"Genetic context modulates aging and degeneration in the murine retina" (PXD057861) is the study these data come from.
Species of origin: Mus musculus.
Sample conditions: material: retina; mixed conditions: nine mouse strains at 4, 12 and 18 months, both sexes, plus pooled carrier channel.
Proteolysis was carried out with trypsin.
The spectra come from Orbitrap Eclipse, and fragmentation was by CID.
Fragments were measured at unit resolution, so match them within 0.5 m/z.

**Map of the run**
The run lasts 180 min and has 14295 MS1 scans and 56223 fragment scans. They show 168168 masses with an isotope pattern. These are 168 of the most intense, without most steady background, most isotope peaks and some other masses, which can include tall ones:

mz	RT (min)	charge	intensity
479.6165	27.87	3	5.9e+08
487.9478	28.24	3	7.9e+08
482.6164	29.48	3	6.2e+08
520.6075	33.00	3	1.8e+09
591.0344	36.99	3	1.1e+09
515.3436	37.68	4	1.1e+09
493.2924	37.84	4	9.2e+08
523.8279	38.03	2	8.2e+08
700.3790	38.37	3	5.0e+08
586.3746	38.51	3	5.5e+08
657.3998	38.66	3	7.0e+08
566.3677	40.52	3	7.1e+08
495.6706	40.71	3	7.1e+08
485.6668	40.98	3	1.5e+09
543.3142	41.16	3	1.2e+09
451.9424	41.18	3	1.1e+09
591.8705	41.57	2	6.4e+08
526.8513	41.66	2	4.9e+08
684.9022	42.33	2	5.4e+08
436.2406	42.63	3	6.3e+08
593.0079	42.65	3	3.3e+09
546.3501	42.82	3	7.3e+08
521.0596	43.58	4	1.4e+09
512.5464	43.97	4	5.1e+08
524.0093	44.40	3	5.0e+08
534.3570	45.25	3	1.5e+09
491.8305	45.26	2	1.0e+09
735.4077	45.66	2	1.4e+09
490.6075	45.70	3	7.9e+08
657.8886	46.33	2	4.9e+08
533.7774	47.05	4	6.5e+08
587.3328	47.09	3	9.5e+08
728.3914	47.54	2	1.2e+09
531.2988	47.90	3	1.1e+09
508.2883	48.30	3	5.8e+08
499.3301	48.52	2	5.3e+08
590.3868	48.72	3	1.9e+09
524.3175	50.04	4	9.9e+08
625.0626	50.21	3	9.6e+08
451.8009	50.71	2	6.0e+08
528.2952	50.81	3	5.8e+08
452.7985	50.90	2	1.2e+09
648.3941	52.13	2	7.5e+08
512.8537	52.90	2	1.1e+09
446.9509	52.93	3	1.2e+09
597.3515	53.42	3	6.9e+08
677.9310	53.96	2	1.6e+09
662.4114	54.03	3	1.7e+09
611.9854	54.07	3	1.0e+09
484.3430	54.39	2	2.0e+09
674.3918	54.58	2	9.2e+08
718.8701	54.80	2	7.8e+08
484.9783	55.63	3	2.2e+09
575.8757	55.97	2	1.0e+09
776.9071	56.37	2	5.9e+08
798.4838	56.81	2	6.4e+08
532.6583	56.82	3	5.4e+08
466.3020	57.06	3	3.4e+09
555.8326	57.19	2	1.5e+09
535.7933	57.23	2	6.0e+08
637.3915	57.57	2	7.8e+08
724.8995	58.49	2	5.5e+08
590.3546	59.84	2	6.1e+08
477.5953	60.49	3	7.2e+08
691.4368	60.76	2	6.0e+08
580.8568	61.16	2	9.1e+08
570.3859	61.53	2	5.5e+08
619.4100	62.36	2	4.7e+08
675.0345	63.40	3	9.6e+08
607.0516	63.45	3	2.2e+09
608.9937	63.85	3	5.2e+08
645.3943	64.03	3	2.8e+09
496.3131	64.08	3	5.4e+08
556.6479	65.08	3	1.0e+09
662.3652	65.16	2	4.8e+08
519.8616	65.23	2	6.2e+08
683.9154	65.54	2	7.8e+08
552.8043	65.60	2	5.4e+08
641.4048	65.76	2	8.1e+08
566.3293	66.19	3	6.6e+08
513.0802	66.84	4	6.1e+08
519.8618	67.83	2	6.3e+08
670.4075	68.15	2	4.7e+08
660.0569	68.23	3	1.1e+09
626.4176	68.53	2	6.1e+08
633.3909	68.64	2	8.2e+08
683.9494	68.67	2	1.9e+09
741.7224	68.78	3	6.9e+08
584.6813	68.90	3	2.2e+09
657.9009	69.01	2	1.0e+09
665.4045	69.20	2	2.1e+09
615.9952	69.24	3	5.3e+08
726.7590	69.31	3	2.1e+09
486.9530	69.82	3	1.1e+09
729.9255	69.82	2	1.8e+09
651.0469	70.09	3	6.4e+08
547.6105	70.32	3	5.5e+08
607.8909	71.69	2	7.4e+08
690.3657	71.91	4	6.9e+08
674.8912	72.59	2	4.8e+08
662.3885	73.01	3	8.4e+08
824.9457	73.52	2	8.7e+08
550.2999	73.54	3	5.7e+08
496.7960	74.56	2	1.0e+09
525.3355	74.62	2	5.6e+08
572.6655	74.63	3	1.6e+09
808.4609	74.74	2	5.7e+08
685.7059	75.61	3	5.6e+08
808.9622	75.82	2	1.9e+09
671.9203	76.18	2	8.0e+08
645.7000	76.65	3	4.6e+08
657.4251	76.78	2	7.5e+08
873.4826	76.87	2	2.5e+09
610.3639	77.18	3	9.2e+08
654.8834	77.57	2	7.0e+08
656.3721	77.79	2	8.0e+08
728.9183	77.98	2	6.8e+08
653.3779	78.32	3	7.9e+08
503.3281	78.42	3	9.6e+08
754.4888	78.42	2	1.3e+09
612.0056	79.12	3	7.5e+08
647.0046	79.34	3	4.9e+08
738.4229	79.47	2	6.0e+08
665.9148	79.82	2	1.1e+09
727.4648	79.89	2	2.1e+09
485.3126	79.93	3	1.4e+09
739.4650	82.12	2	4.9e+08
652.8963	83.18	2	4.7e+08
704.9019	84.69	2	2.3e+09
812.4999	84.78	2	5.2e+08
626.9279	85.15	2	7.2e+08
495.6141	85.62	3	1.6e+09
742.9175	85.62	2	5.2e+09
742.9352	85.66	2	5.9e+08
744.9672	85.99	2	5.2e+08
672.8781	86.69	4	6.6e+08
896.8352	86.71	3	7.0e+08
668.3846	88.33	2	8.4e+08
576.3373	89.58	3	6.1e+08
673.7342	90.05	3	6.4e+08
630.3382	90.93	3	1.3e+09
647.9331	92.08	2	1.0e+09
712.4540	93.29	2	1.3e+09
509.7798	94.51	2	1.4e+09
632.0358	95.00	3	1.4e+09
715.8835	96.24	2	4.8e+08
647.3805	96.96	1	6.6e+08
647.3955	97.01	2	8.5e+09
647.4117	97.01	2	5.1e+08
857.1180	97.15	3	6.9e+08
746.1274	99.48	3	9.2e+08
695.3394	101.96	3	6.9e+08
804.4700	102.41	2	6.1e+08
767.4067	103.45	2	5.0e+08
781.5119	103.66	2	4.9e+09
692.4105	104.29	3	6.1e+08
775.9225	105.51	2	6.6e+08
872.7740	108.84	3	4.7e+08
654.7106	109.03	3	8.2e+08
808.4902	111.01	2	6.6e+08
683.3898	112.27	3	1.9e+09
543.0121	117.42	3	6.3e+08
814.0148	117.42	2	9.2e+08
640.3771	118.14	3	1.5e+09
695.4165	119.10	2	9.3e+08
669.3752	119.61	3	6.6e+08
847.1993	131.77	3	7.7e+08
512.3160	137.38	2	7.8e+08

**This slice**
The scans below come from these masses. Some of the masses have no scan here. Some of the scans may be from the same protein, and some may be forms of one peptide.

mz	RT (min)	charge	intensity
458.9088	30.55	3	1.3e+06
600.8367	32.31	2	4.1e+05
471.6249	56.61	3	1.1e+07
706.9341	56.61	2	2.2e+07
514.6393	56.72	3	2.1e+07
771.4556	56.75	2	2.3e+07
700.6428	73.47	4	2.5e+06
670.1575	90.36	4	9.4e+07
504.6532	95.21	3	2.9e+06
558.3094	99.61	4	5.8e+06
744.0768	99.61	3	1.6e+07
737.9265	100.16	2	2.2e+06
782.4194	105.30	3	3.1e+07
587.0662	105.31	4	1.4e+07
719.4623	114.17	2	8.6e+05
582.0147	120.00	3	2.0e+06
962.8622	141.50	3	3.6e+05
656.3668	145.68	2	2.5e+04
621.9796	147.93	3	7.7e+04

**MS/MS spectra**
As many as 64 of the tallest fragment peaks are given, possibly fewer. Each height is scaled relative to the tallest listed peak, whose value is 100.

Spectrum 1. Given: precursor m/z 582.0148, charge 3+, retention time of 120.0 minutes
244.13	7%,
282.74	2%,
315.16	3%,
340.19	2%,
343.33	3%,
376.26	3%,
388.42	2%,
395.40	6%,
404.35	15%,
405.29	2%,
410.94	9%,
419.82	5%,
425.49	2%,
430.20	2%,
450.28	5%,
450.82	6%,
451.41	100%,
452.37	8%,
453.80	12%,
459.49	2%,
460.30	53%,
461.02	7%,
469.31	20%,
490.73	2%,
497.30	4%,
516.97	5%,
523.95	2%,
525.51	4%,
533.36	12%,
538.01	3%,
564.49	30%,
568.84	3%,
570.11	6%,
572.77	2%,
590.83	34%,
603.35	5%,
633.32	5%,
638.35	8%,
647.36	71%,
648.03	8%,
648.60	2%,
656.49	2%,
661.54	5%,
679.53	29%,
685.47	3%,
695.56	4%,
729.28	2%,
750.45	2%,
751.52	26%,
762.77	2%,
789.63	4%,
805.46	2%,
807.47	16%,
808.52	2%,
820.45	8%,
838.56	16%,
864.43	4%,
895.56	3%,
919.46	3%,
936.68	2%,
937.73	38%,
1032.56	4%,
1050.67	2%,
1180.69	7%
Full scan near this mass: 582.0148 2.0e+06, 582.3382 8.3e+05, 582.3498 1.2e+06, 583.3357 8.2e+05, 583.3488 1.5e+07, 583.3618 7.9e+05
Identified fragments:
451.41 → y1 +K[TMTpro]
564.49 → y2 +L
679.53 → y3 +D
807.47 → y4 +Q
404.35 → y4++
453.80 → y5++ +V
497.30 → y6++ +S
751.52 → b3 +[TMTpro]-FWL
838.56 → b4 +S
419.82 → b4++
937.73 → b5 +V
469.31 → b5++
533.36 → b6++ +Q
1180.69 → b7 +D
590.83 → b7++
661.54 → y3-H2O
820.45 → b4-H2O
410.94 → b4-H2O++
460.30 → b5-H2O++
647.36 → b8++ or y8++
808.52 → y4 iso1
Candidate peptides: {"[TMTpro]-FWLSVQDLK[TMTpro]": 0.99}
From: Regulator of G-protein signaling 6 (Rgs6, Q9Z2H2)

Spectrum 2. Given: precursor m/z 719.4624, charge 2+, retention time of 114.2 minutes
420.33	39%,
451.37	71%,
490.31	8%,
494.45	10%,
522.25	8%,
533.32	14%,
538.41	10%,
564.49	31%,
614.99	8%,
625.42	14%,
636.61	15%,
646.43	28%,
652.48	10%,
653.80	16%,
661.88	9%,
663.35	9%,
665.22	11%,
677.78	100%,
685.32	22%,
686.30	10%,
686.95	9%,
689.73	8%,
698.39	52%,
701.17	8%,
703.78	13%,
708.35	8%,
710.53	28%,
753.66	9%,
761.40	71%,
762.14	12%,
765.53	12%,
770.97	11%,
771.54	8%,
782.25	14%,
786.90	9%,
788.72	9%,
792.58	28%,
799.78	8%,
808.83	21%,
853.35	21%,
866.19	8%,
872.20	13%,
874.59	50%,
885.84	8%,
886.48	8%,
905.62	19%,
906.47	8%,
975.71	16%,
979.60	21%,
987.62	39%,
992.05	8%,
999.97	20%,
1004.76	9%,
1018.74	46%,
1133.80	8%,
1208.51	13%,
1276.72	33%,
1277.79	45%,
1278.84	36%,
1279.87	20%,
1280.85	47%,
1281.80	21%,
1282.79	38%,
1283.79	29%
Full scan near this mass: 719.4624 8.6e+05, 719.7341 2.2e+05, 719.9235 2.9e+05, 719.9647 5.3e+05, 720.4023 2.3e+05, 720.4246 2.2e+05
Identified fragments:
451.37 → y1 +K[TMTpro]
564.49 → y2 +I
792.58 → y4 +DL
905.62 → y5 +L
1018.74 → y6 +L
420.33 → b1 +[TMTpro]-D
533.32 → b2 +L
646.43 → b3 +L
761.40 → b4 +D
874.59 → b5 +L
987.62 → b6 +I
710.53 → prec-H2O++
906.47 → y5 iso1
Candidate peptides: {"[TMTpro]-DLLDLIK[TMTpro]": 0.90}
From: Sister chromatid cohesion protein PDS5 homolog B (Pds5b, Q4VA53) (or a close relative)

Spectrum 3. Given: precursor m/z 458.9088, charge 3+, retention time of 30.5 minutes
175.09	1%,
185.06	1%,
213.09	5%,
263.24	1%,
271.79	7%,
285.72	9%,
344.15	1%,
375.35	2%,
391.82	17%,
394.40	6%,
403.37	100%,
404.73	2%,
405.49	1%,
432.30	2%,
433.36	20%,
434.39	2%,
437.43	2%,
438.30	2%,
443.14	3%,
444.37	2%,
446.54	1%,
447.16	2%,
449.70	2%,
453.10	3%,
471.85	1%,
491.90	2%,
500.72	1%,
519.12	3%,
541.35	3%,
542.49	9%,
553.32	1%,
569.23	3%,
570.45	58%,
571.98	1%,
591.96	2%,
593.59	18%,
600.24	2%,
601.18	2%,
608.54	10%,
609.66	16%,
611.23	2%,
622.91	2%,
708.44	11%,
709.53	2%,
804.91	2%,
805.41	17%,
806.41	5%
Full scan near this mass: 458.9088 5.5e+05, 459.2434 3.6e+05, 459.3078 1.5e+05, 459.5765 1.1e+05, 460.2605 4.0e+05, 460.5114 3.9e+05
Identified fragments:
375.35 → y3 +VTR
593.59 → y5 +MS
708.44 → y6 +D
805.41 → y7 +P
403.37 → y7++
433.36 → b1 +[TMTpro]-Q
570.45 → b2 +H
285.72 → b2++
391.82 → b4++ +PD
394.40 → y7-H2O++
541.35 → b7-H2O++
542.49 → a2
453.10 → prec-H2O+++
434.39 → b1 iso1
709.53 → y6 iso1
806.41 → y7 iso1
Candidate peptides: {"[TMTpro]-QHPDMSVTR": 0.99}
From: Band 4.1-like protein 2 (Epb41l2, O70318)

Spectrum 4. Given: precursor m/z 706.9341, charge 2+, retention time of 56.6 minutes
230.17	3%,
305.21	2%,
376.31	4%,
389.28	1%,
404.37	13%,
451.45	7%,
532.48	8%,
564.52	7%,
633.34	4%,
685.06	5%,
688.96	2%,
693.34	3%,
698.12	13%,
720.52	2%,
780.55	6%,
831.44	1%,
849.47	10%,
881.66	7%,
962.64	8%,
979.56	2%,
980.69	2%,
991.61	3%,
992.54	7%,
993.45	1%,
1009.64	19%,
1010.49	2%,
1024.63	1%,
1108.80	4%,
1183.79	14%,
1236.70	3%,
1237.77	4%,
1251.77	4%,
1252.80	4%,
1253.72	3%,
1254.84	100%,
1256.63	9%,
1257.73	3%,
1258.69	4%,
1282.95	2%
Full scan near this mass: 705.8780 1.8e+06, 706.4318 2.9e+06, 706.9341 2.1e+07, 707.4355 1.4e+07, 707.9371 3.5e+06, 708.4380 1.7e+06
Identified fragments:
451.45 → y1 +K[TMTpro]
564.52 → y2 +L
780.55 → y4 +SE
881.66 → y5 +T
1009.64 → y6 +Q
404.37 → b1 +[TMTpro]-V
532.48 → b2 +Q
633.34 → b3 +T
720.52 → b4 +S
849.47 → b5 +E
962.64 → b6 +L
991.61 → y6-H2O
992.54 → y6-NH3
376.31 → a1
698.12 → prec-H2O++
993.45 → y6-NH3 iso1
1010.49 → y6 iso1
Candidate peptides: {"[TMTpro]-VQTSELK[TMTpro]": 0.99}
From: Band 4.1-like protein 2 (Epb41l2, O70318)

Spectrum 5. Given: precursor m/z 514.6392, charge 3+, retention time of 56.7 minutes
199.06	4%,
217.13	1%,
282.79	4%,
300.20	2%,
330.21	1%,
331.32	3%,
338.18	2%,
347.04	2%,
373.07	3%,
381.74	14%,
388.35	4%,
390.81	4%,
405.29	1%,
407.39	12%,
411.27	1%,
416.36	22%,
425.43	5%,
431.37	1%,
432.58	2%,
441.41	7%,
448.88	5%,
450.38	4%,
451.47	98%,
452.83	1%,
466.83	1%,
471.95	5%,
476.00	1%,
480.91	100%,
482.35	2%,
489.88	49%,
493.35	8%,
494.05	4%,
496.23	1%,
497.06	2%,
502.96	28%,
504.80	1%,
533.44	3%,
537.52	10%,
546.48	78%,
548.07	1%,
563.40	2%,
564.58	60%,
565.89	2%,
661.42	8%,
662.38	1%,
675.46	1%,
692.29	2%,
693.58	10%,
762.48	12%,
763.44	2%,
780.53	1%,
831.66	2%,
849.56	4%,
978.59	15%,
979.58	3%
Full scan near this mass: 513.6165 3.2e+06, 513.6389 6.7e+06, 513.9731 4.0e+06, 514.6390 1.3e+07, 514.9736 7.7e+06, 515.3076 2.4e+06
Against scan 4, this peptide measures about 129.04 Da heavier. The peaks in common include that scan's y1 and y2. Moved by the same mass: that scan's b1 to 533.44 (b2 here), b2 to 661.42 (b3 here), b3 to 762.48 (b4 here), b4 to 849.56 (b5 here), b5 to 978.59 (b6 here).
Identified fragments:
451.47 → y1 +K[TMTpro]
564.58 → y2 +L
282.79 → y2++
693.58 → y3 +E
390.81 → y4++ +S
441.41 → y5++ +T
533.44 → b2 +[TMTpro]-EV
661.42 → b3 +Q
762.48 → b4 +T
849.56 → b5 +S
425.43 → b5++
978.59 → b6 +E
489.88 → b6++
416.36 → b5-H2O++
480.91 → b6-H2O++
537.52 → b7-H2O++
381.74 → b4++ or y4-H2O++
546.48 → b7++ or y2-H2O
662.38 → b3 iso1
763.44 → b4 iso1
979.58 → b6 iso1
Candidate peptides: {"[TMTpro]-EVQTSELK[TMTpro]": 0.99}
From: Band 4.1-like protein 2 (Epb41l2, O70318)

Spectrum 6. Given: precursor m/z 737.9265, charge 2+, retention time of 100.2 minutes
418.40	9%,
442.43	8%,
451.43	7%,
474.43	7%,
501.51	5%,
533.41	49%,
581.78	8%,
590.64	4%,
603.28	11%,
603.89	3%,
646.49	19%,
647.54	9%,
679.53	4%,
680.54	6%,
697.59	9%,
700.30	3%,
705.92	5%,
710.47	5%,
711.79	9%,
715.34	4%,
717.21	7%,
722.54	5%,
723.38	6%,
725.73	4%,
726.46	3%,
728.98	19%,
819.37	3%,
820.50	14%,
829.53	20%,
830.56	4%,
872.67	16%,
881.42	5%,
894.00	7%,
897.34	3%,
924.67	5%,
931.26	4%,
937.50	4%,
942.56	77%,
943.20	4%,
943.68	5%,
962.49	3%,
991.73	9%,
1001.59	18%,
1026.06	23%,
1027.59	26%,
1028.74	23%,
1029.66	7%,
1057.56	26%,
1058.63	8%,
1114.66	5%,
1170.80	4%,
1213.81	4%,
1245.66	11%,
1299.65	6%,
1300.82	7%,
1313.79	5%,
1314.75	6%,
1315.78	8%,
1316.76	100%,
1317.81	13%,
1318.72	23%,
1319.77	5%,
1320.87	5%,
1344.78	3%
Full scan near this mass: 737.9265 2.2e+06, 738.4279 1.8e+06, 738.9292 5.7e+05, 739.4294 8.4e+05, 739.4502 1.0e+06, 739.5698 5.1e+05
Identified fragments:
474.43 → y4
603.28 → y5 +E
829.53 → y7 +PE
942.56 → y8 +L
1057.56 → y9 +D
418.40 → b1 +[TMTpro]-L
533.41 → b2 +D
646.49 → b3 +L
872.67 → b5 +PE
1001.59 → b6 +E
1114.66 → b7 +L
1213.81 → b8 +V
1300.82 → b9 +S
924.67 → y8-H2O
728.98 → prec-H2O++
647.54 → b3 iso1
830.56 → y7 iso1
1058.63 → y9 iso1
Candidate peptides: {"[TMTpro]-LDLPEELVSR": 0.99}
From: GMP synthase [glutamine-hydrolyzing] (Gmps, Q3THK7)

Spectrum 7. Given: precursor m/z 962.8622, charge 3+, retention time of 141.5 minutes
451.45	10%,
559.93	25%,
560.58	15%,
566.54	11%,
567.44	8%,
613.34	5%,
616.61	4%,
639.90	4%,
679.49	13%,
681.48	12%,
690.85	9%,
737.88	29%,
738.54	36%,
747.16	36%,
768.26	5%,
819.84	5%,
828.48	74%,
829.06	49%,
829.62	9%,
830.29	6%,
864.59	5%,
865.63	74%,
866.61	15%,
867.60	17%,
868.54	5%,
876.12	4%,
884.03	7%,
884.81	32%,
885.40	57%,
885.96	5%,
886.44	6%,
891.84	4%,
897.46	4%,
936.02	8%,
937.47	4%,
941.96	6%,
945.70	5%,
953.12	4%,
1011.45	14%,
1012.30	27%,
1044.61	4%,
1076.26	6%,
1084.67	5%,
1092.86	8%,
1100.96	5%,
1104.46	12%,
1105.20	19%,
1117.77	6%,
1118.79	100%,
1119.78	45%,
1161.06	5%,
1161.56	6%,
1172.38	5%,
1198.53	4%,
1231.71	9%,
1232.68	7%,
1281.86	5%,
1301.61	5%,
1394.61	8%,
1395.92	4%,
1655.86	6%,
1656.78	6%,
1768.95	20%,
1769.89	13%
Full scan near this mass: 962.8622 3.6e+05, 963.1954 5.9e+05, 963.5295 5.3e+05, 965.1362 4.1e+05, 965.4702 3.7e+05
Identified fragments:
451.45 → y1 +K[TMTpro]
566.54 → y2 +D
679.49 → y3 +L
865.63 → y4 +W
1118.79 → y7 +PGV
559.93 → y7++
1231.71 → y8 +L
616.61 → y8++
867.60 → b4
747.16 → b10++
1655.86 → b11 +Y
828.48 → b11++
1768.95 → b12 +L
885.40 → b12++
1104.46 → b16++
681.48 → b9-H2O++
737.88 → b10-H2O++
876.12 → b12-H2O++
953.12 → b14-H2O++
866.61 → y4 iso1
868.54 → b4 iso1
1119.78 → y7 iso1
1232.68 → y8 iso1
1656.78 → b11 iso1
1769.89 → b12 iso1
Candidate peptides: {"[TMTpro]-YWNVGPQETLYLPGVWLDK[TMTpro]": 0.99}
From: Beta-galactosidase-1-like protein 2 (Glb1l2, Q3UPY5)

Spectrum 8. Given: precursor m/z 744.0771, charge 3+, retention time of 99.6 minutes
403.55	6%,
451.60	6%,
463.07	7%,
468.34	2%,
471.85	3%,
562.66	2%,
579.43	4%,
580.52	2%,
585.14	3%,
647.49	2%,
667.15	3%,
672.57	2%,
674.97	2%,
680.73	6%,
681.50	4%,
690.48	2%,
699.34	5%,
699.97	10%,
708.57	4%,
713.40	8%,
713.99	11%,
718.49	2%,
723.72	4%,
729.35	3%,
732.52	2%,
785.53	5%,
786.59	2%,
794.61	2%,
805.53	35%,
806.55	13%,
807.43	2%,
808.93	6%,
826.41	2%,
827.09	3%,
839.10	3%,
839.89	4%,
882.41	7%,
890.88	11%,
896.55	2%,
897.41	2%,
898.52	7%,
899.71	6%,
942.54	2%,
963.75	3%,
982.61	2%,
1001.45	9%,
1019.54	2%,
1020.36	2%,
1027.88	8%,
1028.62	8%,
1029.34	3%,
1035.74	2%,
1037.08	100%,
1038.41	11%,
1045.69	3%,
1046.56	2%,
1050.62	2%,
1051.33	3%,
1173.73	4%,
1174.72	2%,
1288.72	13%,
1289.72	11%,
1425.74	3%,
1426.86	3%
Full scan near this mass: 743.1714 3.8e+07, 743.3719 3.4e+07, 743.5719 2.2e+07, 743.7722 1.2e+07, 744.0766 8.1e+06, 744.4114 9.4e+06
Identified fragments:
579.43 → y2 +QK[TMTpro]
708.57 → y3 +E
805.53 → y4 +P
942.54 → y5 +H
471.85 → y5++
468.34 → b1 +[TMTpro]-Y
785.53 → b4 +FGL
898.52 → b5 +L
1045.69 → b6 +F
1173.73 → b7 +Q
1288.72 → b8 +D
1425.74 → b9 +H
713.40 → b9++
890.88 → b12++ +PEQ
690.48 → y3-H2O
580.52 → y2 iso1
786.59 → b4 iso1
806.55 → y4 iso1
1046.56 → b6 iso1
1174.72 → b7 iso1
1289.72 → b8 iso1
1426.86 → b9 iso1
Candidate peptides: {"[TMTpro]-YFGLLFQDHPEQK[TMTpro]": 0.99}
From: Band 4.1-like protein 2 (Epb41l2, O70318)

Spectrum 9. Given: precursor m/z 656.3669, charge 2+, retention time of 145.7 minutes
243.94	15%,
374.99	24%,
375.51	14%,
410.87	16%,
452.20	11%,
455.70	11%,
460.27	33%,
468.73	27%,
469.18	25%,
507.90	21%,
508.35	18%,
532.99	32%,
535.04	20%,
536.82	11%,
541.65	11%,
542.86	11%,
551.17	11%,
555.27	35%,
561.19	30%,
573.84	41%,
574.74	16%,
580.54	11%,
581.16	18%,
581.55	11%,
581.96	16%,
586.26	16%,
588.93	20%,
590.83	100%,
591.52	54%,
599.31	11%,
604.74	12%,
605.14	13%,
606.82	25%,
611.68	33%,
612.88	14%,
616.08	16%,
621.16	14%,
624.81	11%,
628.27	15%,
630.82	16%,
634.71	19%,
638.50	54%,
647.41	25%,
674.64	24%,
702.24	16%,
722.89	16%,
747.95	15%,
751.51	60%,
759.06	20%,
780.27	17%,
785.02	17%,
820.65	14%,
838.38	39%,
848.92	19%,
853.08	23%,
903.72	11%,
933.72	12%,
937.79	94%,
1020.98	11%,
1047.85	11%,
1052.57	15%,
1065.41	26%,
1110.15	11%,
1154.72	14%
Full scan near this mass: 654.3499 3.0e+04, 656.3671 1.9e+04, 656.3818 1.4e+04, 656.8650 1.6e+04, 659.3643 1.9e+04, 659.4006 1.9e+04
Relative to scan 1, the neutral mass is about 432.30 Da lighter. Recurring here: scan 1's b3 and b4. Moved by the same mass: scan 1's y4 to 374.99 (y3 here).
Identified fragments:
374.99 → y3 +QDL
561.19 → y5 +SV
452.20 → b1 +[TMTpro]-F
638.50 → b2 +W
751.51 → b3 +L
838.38 → b4 +S
1065.41 → b6 +VQ
647.41 → prec-H2O++
Candidate peptides: {"[TMTpro]-FWLSVQDL": 0.99}
From: Regulator of G-protein signaling 6 (Rgs6, Q9Z2H2)

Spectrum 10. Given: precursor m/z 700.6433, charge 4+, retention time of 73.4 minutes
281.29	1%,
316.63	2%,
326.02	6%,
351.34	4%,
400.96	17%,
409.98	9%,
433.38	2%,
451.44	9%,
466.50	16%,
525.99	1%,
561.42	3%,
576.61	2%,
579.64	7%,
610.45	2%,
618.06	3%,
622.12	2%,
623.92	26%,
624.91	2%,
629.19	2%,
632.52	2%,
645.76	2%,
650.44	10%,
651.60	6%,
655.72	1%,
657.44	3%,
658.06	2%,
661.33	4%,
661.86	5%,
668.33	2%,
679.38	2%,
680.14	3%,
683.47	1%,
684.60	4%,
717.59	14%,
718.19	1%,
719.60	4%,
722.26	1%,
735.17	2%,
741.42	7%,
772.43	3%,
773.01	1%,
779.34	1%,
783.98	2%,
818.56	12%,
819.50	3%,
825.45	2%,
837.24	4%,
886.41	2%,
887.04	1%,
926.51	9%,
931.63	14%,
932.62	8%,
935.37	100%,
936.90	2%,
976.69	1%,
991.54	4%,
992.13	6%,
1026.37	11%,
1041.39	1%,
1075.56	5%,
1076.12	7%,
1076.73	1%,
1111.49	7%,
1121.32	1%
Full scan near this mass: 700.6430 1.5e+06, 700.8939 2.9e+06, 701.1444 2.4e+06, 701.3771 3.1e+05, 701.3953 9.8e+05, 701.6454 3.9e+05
Identified fragments:
451.44 → y1 +K[TMTpro]
650.44 → y3 +AQ
622.12 → y8++
657.44 → y9++ +A
772.43 → y11++ +TE
837.24 → y12++ +E
935.37 → y14++ +PV
623.92 → y14+++
991.54 → y15++ +L
719.60 → b5
818.56 → b6 +V
409.98 → b6++
931.63 → b7 +L
466.50 → b7++
1026.37 → b17++
819.50 → b6 iso1
932.62 → b7 iso1
Candidate peptides: {"[TMTpro]-QAGASVLPVETEAQEHVVAQK[TMTpro]": 0.99}
From: Band 4.1-like protein 2 (Epb41l2, O70318)

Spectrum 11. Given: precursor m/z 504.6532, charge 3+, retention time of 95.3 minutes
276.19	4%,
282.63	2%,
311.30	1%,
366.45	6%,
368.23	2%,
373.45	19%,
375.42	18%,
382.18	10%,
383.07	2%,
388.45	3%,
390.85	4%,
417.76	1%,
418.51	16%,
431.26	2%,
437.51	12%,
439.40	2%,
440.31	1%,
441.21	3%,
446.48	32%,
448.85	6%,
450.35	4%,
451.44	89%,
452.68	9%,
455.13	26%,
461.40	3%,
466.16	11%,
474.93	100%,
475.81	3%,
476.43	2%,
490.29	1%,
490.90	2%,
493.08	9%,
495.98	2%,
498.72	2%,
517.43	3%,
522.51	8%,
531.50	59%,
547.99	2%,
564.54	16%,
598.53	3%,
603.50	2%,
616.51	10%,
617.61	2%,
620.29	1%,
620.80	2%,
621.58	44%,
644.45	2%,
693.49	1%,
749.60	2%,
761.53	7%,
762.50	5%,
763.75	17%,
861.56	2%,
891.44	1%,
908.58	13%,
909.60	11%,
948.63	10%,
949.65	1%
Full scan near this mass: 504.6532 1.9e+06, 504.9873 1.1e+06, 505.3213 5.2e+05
Identified fragments:
451.44 → y1 +K[TMTpro]
564.54 → y2 +L
621.58 → y3 +G
749.60 → y4 +Q
375.42 → y4++
448.85 → y5++ +F
547.99 → y7++ +PT
418.51 → b1 +[TMTpro]-I
616.51 → b3 +PT
382.18 → b4++ +F
446.48 → b5++ +Q
948.63 → b6 +G
474.93 → b6++
531.50 → b7++ +L
603.50 → y3-H2O
598.53 → b3-H2O
373.45 → b4-H2O++
437.51 → b5-H2O++
466.16 → b6-H2O++
522.51 → b7-H2O++
617.61 → b3 iso1
949.65 → b6 iso1
Candidate peptides: {"[TMTpro]-IPTFQGLK[TMTpro]": 0.99}
From: N-acetylneuraminate lyase (Npl, Q9DCJ9)

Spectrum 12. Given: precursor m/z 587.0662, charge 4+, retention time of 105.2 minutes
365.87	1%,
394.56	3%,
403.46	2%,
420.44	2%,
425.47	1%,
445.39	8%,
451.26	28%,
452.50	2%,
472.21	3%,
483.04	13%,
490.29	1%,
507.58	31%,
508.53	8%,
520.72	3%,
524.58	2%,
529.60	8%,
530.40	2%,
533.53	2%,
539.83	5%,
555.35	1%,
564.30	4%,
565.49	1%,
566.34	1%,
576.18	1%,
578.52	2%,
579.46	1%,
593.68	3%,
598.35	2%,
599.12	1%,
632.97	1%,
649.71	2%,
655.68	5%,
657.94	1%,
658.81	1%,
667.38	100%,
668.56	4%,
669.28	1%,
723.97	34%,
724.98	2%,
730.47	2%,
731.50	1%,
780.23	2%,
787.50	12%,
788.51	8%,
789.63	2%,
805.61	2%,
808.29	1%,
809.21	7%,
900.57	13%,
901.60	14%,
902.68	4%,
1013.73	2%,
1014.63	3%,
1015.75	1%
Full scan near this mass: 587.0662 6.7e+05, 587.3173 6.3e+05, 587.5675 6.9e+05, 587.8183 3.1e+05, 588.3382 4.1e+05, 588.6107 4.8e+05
Against scan 8, this peptide measures about 115.03 Da heavier. Shared peaks include that scan's y4. Shifted by that mass, divided by the ion's charge: that scan's b4 to 900.57 (b5 here), b5 to 1013.73 (b6 here), y5++ to 529.60 (y6++ here).
Identified fragments:
451.26 → y1 +K[TMTpro]
805.61 → y4 +PEQ
529.60 → y6++ +DH
593.68 → y7++ +Q
445.39 → y8+++ +F
483.04 → y9+++ +L
787.50 → b4
900.57 → b5 +L
1013.73 → b6 +L
507.58 → b6++
Candidate peptides: {"[TMTpro]-DYFGLLFQDHPEQK[TMTpro]": 0.99}
From: Band 4.1-like protein 2 (Epb41l2, O70318)

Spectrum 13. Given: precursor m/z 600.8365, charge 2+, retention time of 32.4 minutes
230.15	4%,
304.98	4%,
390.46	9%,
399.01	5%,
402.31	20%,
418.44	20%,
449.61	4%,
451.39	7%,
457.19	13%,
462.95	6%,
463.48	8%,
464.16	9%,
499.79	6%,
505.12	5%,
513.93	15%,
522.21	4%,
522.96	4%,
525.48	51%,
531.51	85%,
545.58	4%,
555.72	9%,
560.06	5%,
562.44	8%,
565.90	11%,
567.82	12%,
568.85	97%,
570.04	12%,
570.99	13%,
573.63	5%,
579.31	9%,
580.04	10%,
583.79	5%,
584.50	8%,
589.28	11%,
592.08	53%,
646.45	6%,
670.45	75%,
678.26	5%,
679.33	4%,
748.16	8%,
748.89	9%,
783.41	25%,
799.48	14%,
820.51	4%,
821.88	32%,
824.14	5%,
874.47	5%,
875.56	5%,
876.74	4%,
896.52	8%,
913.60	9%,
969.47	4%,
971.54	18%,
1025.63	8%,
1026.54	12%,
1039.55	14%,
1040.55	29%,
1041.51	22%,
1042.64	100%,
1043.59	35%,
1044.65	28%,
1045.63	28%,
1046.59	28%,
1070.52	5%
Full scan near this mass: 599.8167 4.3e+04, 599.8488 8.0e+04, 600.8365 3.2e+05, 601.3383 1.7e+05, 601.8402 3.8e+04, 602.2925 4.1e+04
Identified fragments:
402.31 → y3 +NLR
531.51 → y4 +E
646.45 → y5 +D
783.41 → y6 +H
418.44 → b1 +[TMTpro]-I
670.45 → b3 +HD
799.48 → b4 +E
913.60 → b5 +N
1026.54 → b6 +L
513.93 → b6++
896.52 → b5-NH3
390.46 → a1
592.08 → prec-H2O++
Candidate peptides: {"[TMTpro]-IHDENLR": 0.99}
From: Luc7-like protein 3 (Luc7l3, Q5SUF2)

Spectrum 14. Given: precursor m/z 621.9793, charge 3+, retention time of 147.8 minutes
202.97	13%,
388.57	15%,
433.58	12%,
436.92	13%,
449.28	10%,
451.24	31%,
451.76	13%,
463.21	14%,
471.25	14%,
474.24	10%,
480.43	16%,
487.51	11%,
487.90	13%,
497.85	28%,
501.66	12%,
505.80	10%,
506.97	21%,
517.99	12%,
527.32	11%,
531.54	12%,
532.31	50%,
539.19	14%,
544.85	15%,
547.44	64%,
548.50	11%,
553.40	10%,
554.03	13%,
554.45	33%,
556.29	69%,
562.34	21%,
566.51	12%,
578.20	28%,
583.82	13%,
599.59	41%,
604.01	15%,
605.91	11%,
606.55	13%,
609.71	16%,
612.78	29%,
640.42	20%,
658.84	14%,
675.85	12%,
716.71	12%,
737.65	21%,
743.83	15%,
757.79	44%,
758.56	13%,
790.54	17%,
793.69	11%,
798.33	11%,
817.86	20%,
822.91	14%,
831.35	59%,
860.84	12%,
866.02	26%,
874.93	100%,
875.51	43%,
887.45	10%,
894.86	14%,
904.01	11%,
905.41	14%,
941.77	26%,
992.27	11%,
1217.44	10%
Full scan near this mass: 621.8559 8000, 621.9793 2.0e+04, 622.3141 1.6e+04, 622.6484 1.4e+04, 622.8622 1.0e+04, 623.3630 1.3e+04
Identified fragments:
202.97 → y2 +SP
905.41 → y7
992.27 → y8 +S
532.31 → b2 +[TMTpro]-QV
480.43 → b6++
554.03 → b7++ +F
757.79 → b10++ +FNF
831.35 → b11++ +F
874.93 → b12++ +S
544.85 → b7-H2O++
866.02 → b12-H2O++
Candidate peptides: {"[TMTpro]-QVPNESFFNFFSP": 0.90}
From: Nucleosome assembly protein 1-like 4 (Nap1l4, Q78ZA7)

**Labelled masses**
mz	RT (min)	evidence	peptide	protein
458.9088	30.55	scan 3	[TMTpro]-QHPDMSVTR	Epb41l2
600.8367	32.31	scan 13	[TMTpro]-IHDENLR	Luc7l3
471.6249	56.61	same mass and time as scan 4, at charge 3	[TMTpro]-VQTSELK[TMTpro]	Epb41l2
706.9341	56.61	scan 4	[TMTpro]-VQTSELK[TMTpro]	Epb41l2
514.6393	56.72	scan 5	[TMTpro]-EVQTSELK[TMTpro]	Epb41l2
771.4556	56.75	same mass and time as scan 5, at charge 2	[TMTpro]-EVQTSELK[TMTpro]	Epb41l2
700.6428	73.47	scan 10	[TMTpro]-QAGASVLPVETEAQEHVVAQK[TMTpro]	Epb41l2
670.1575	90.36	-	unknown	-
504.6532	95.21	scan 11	[TMTpro]-IPTFQGLK[TMTpro]	Npl
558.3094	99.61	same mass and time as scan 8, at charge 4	[TMTpro]-YFGLLFQDHPEQK[TMTpro]	Epb41l2
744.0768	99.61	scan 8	[TMTpro]-YFGLLFQDHPEQK[TMTpro]	Epb41l2
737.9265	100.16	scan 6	[TMTpro]-LDLPEELVSR	Gmps
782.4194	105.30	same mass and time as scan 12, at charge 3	[TMTpro]-DYFGLLFQDHPEQK[TMTpro]	Epb41l2
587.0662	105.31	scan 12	[TMTpro]-DYFGLLFQDHPEQK[TMTpro]	Epb41l2
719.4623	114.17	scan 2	[TMTpro]-DLLDLIK[TMTpro]	Pds5b (or a close relative)
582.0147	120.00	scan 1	[TMTpro]-FWLSVQDLK[TMTpro]	Rgs6
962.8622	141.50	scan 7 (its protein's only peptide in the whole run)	[TMTpro]-YWNVGPQETLYLPGVWLDK[TMTpro]	Glb1l2 (rests on one peptide)
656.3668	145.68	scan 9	[TMTpro]-FWLSVQDL	Rgs6
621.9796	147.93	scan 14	[TMTpro]-QVPNESFFNFFSP	Nap1l4

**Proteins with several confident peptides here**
- Scans 1 and 9: 2 peptides of Regulator of G-protein signaling 6 (Rgs6, Q9Z2H2). These scans cover residues 365-373 of its 472 residues.
- Scans 3, 4, 5, 8, 10 and 12: 6 peptides of Band 4.1-like protein 2 (Epb41l2, O70318). These scans cover residues 189-196, 250-263, 785-805 and 965-973 of its 988 residues.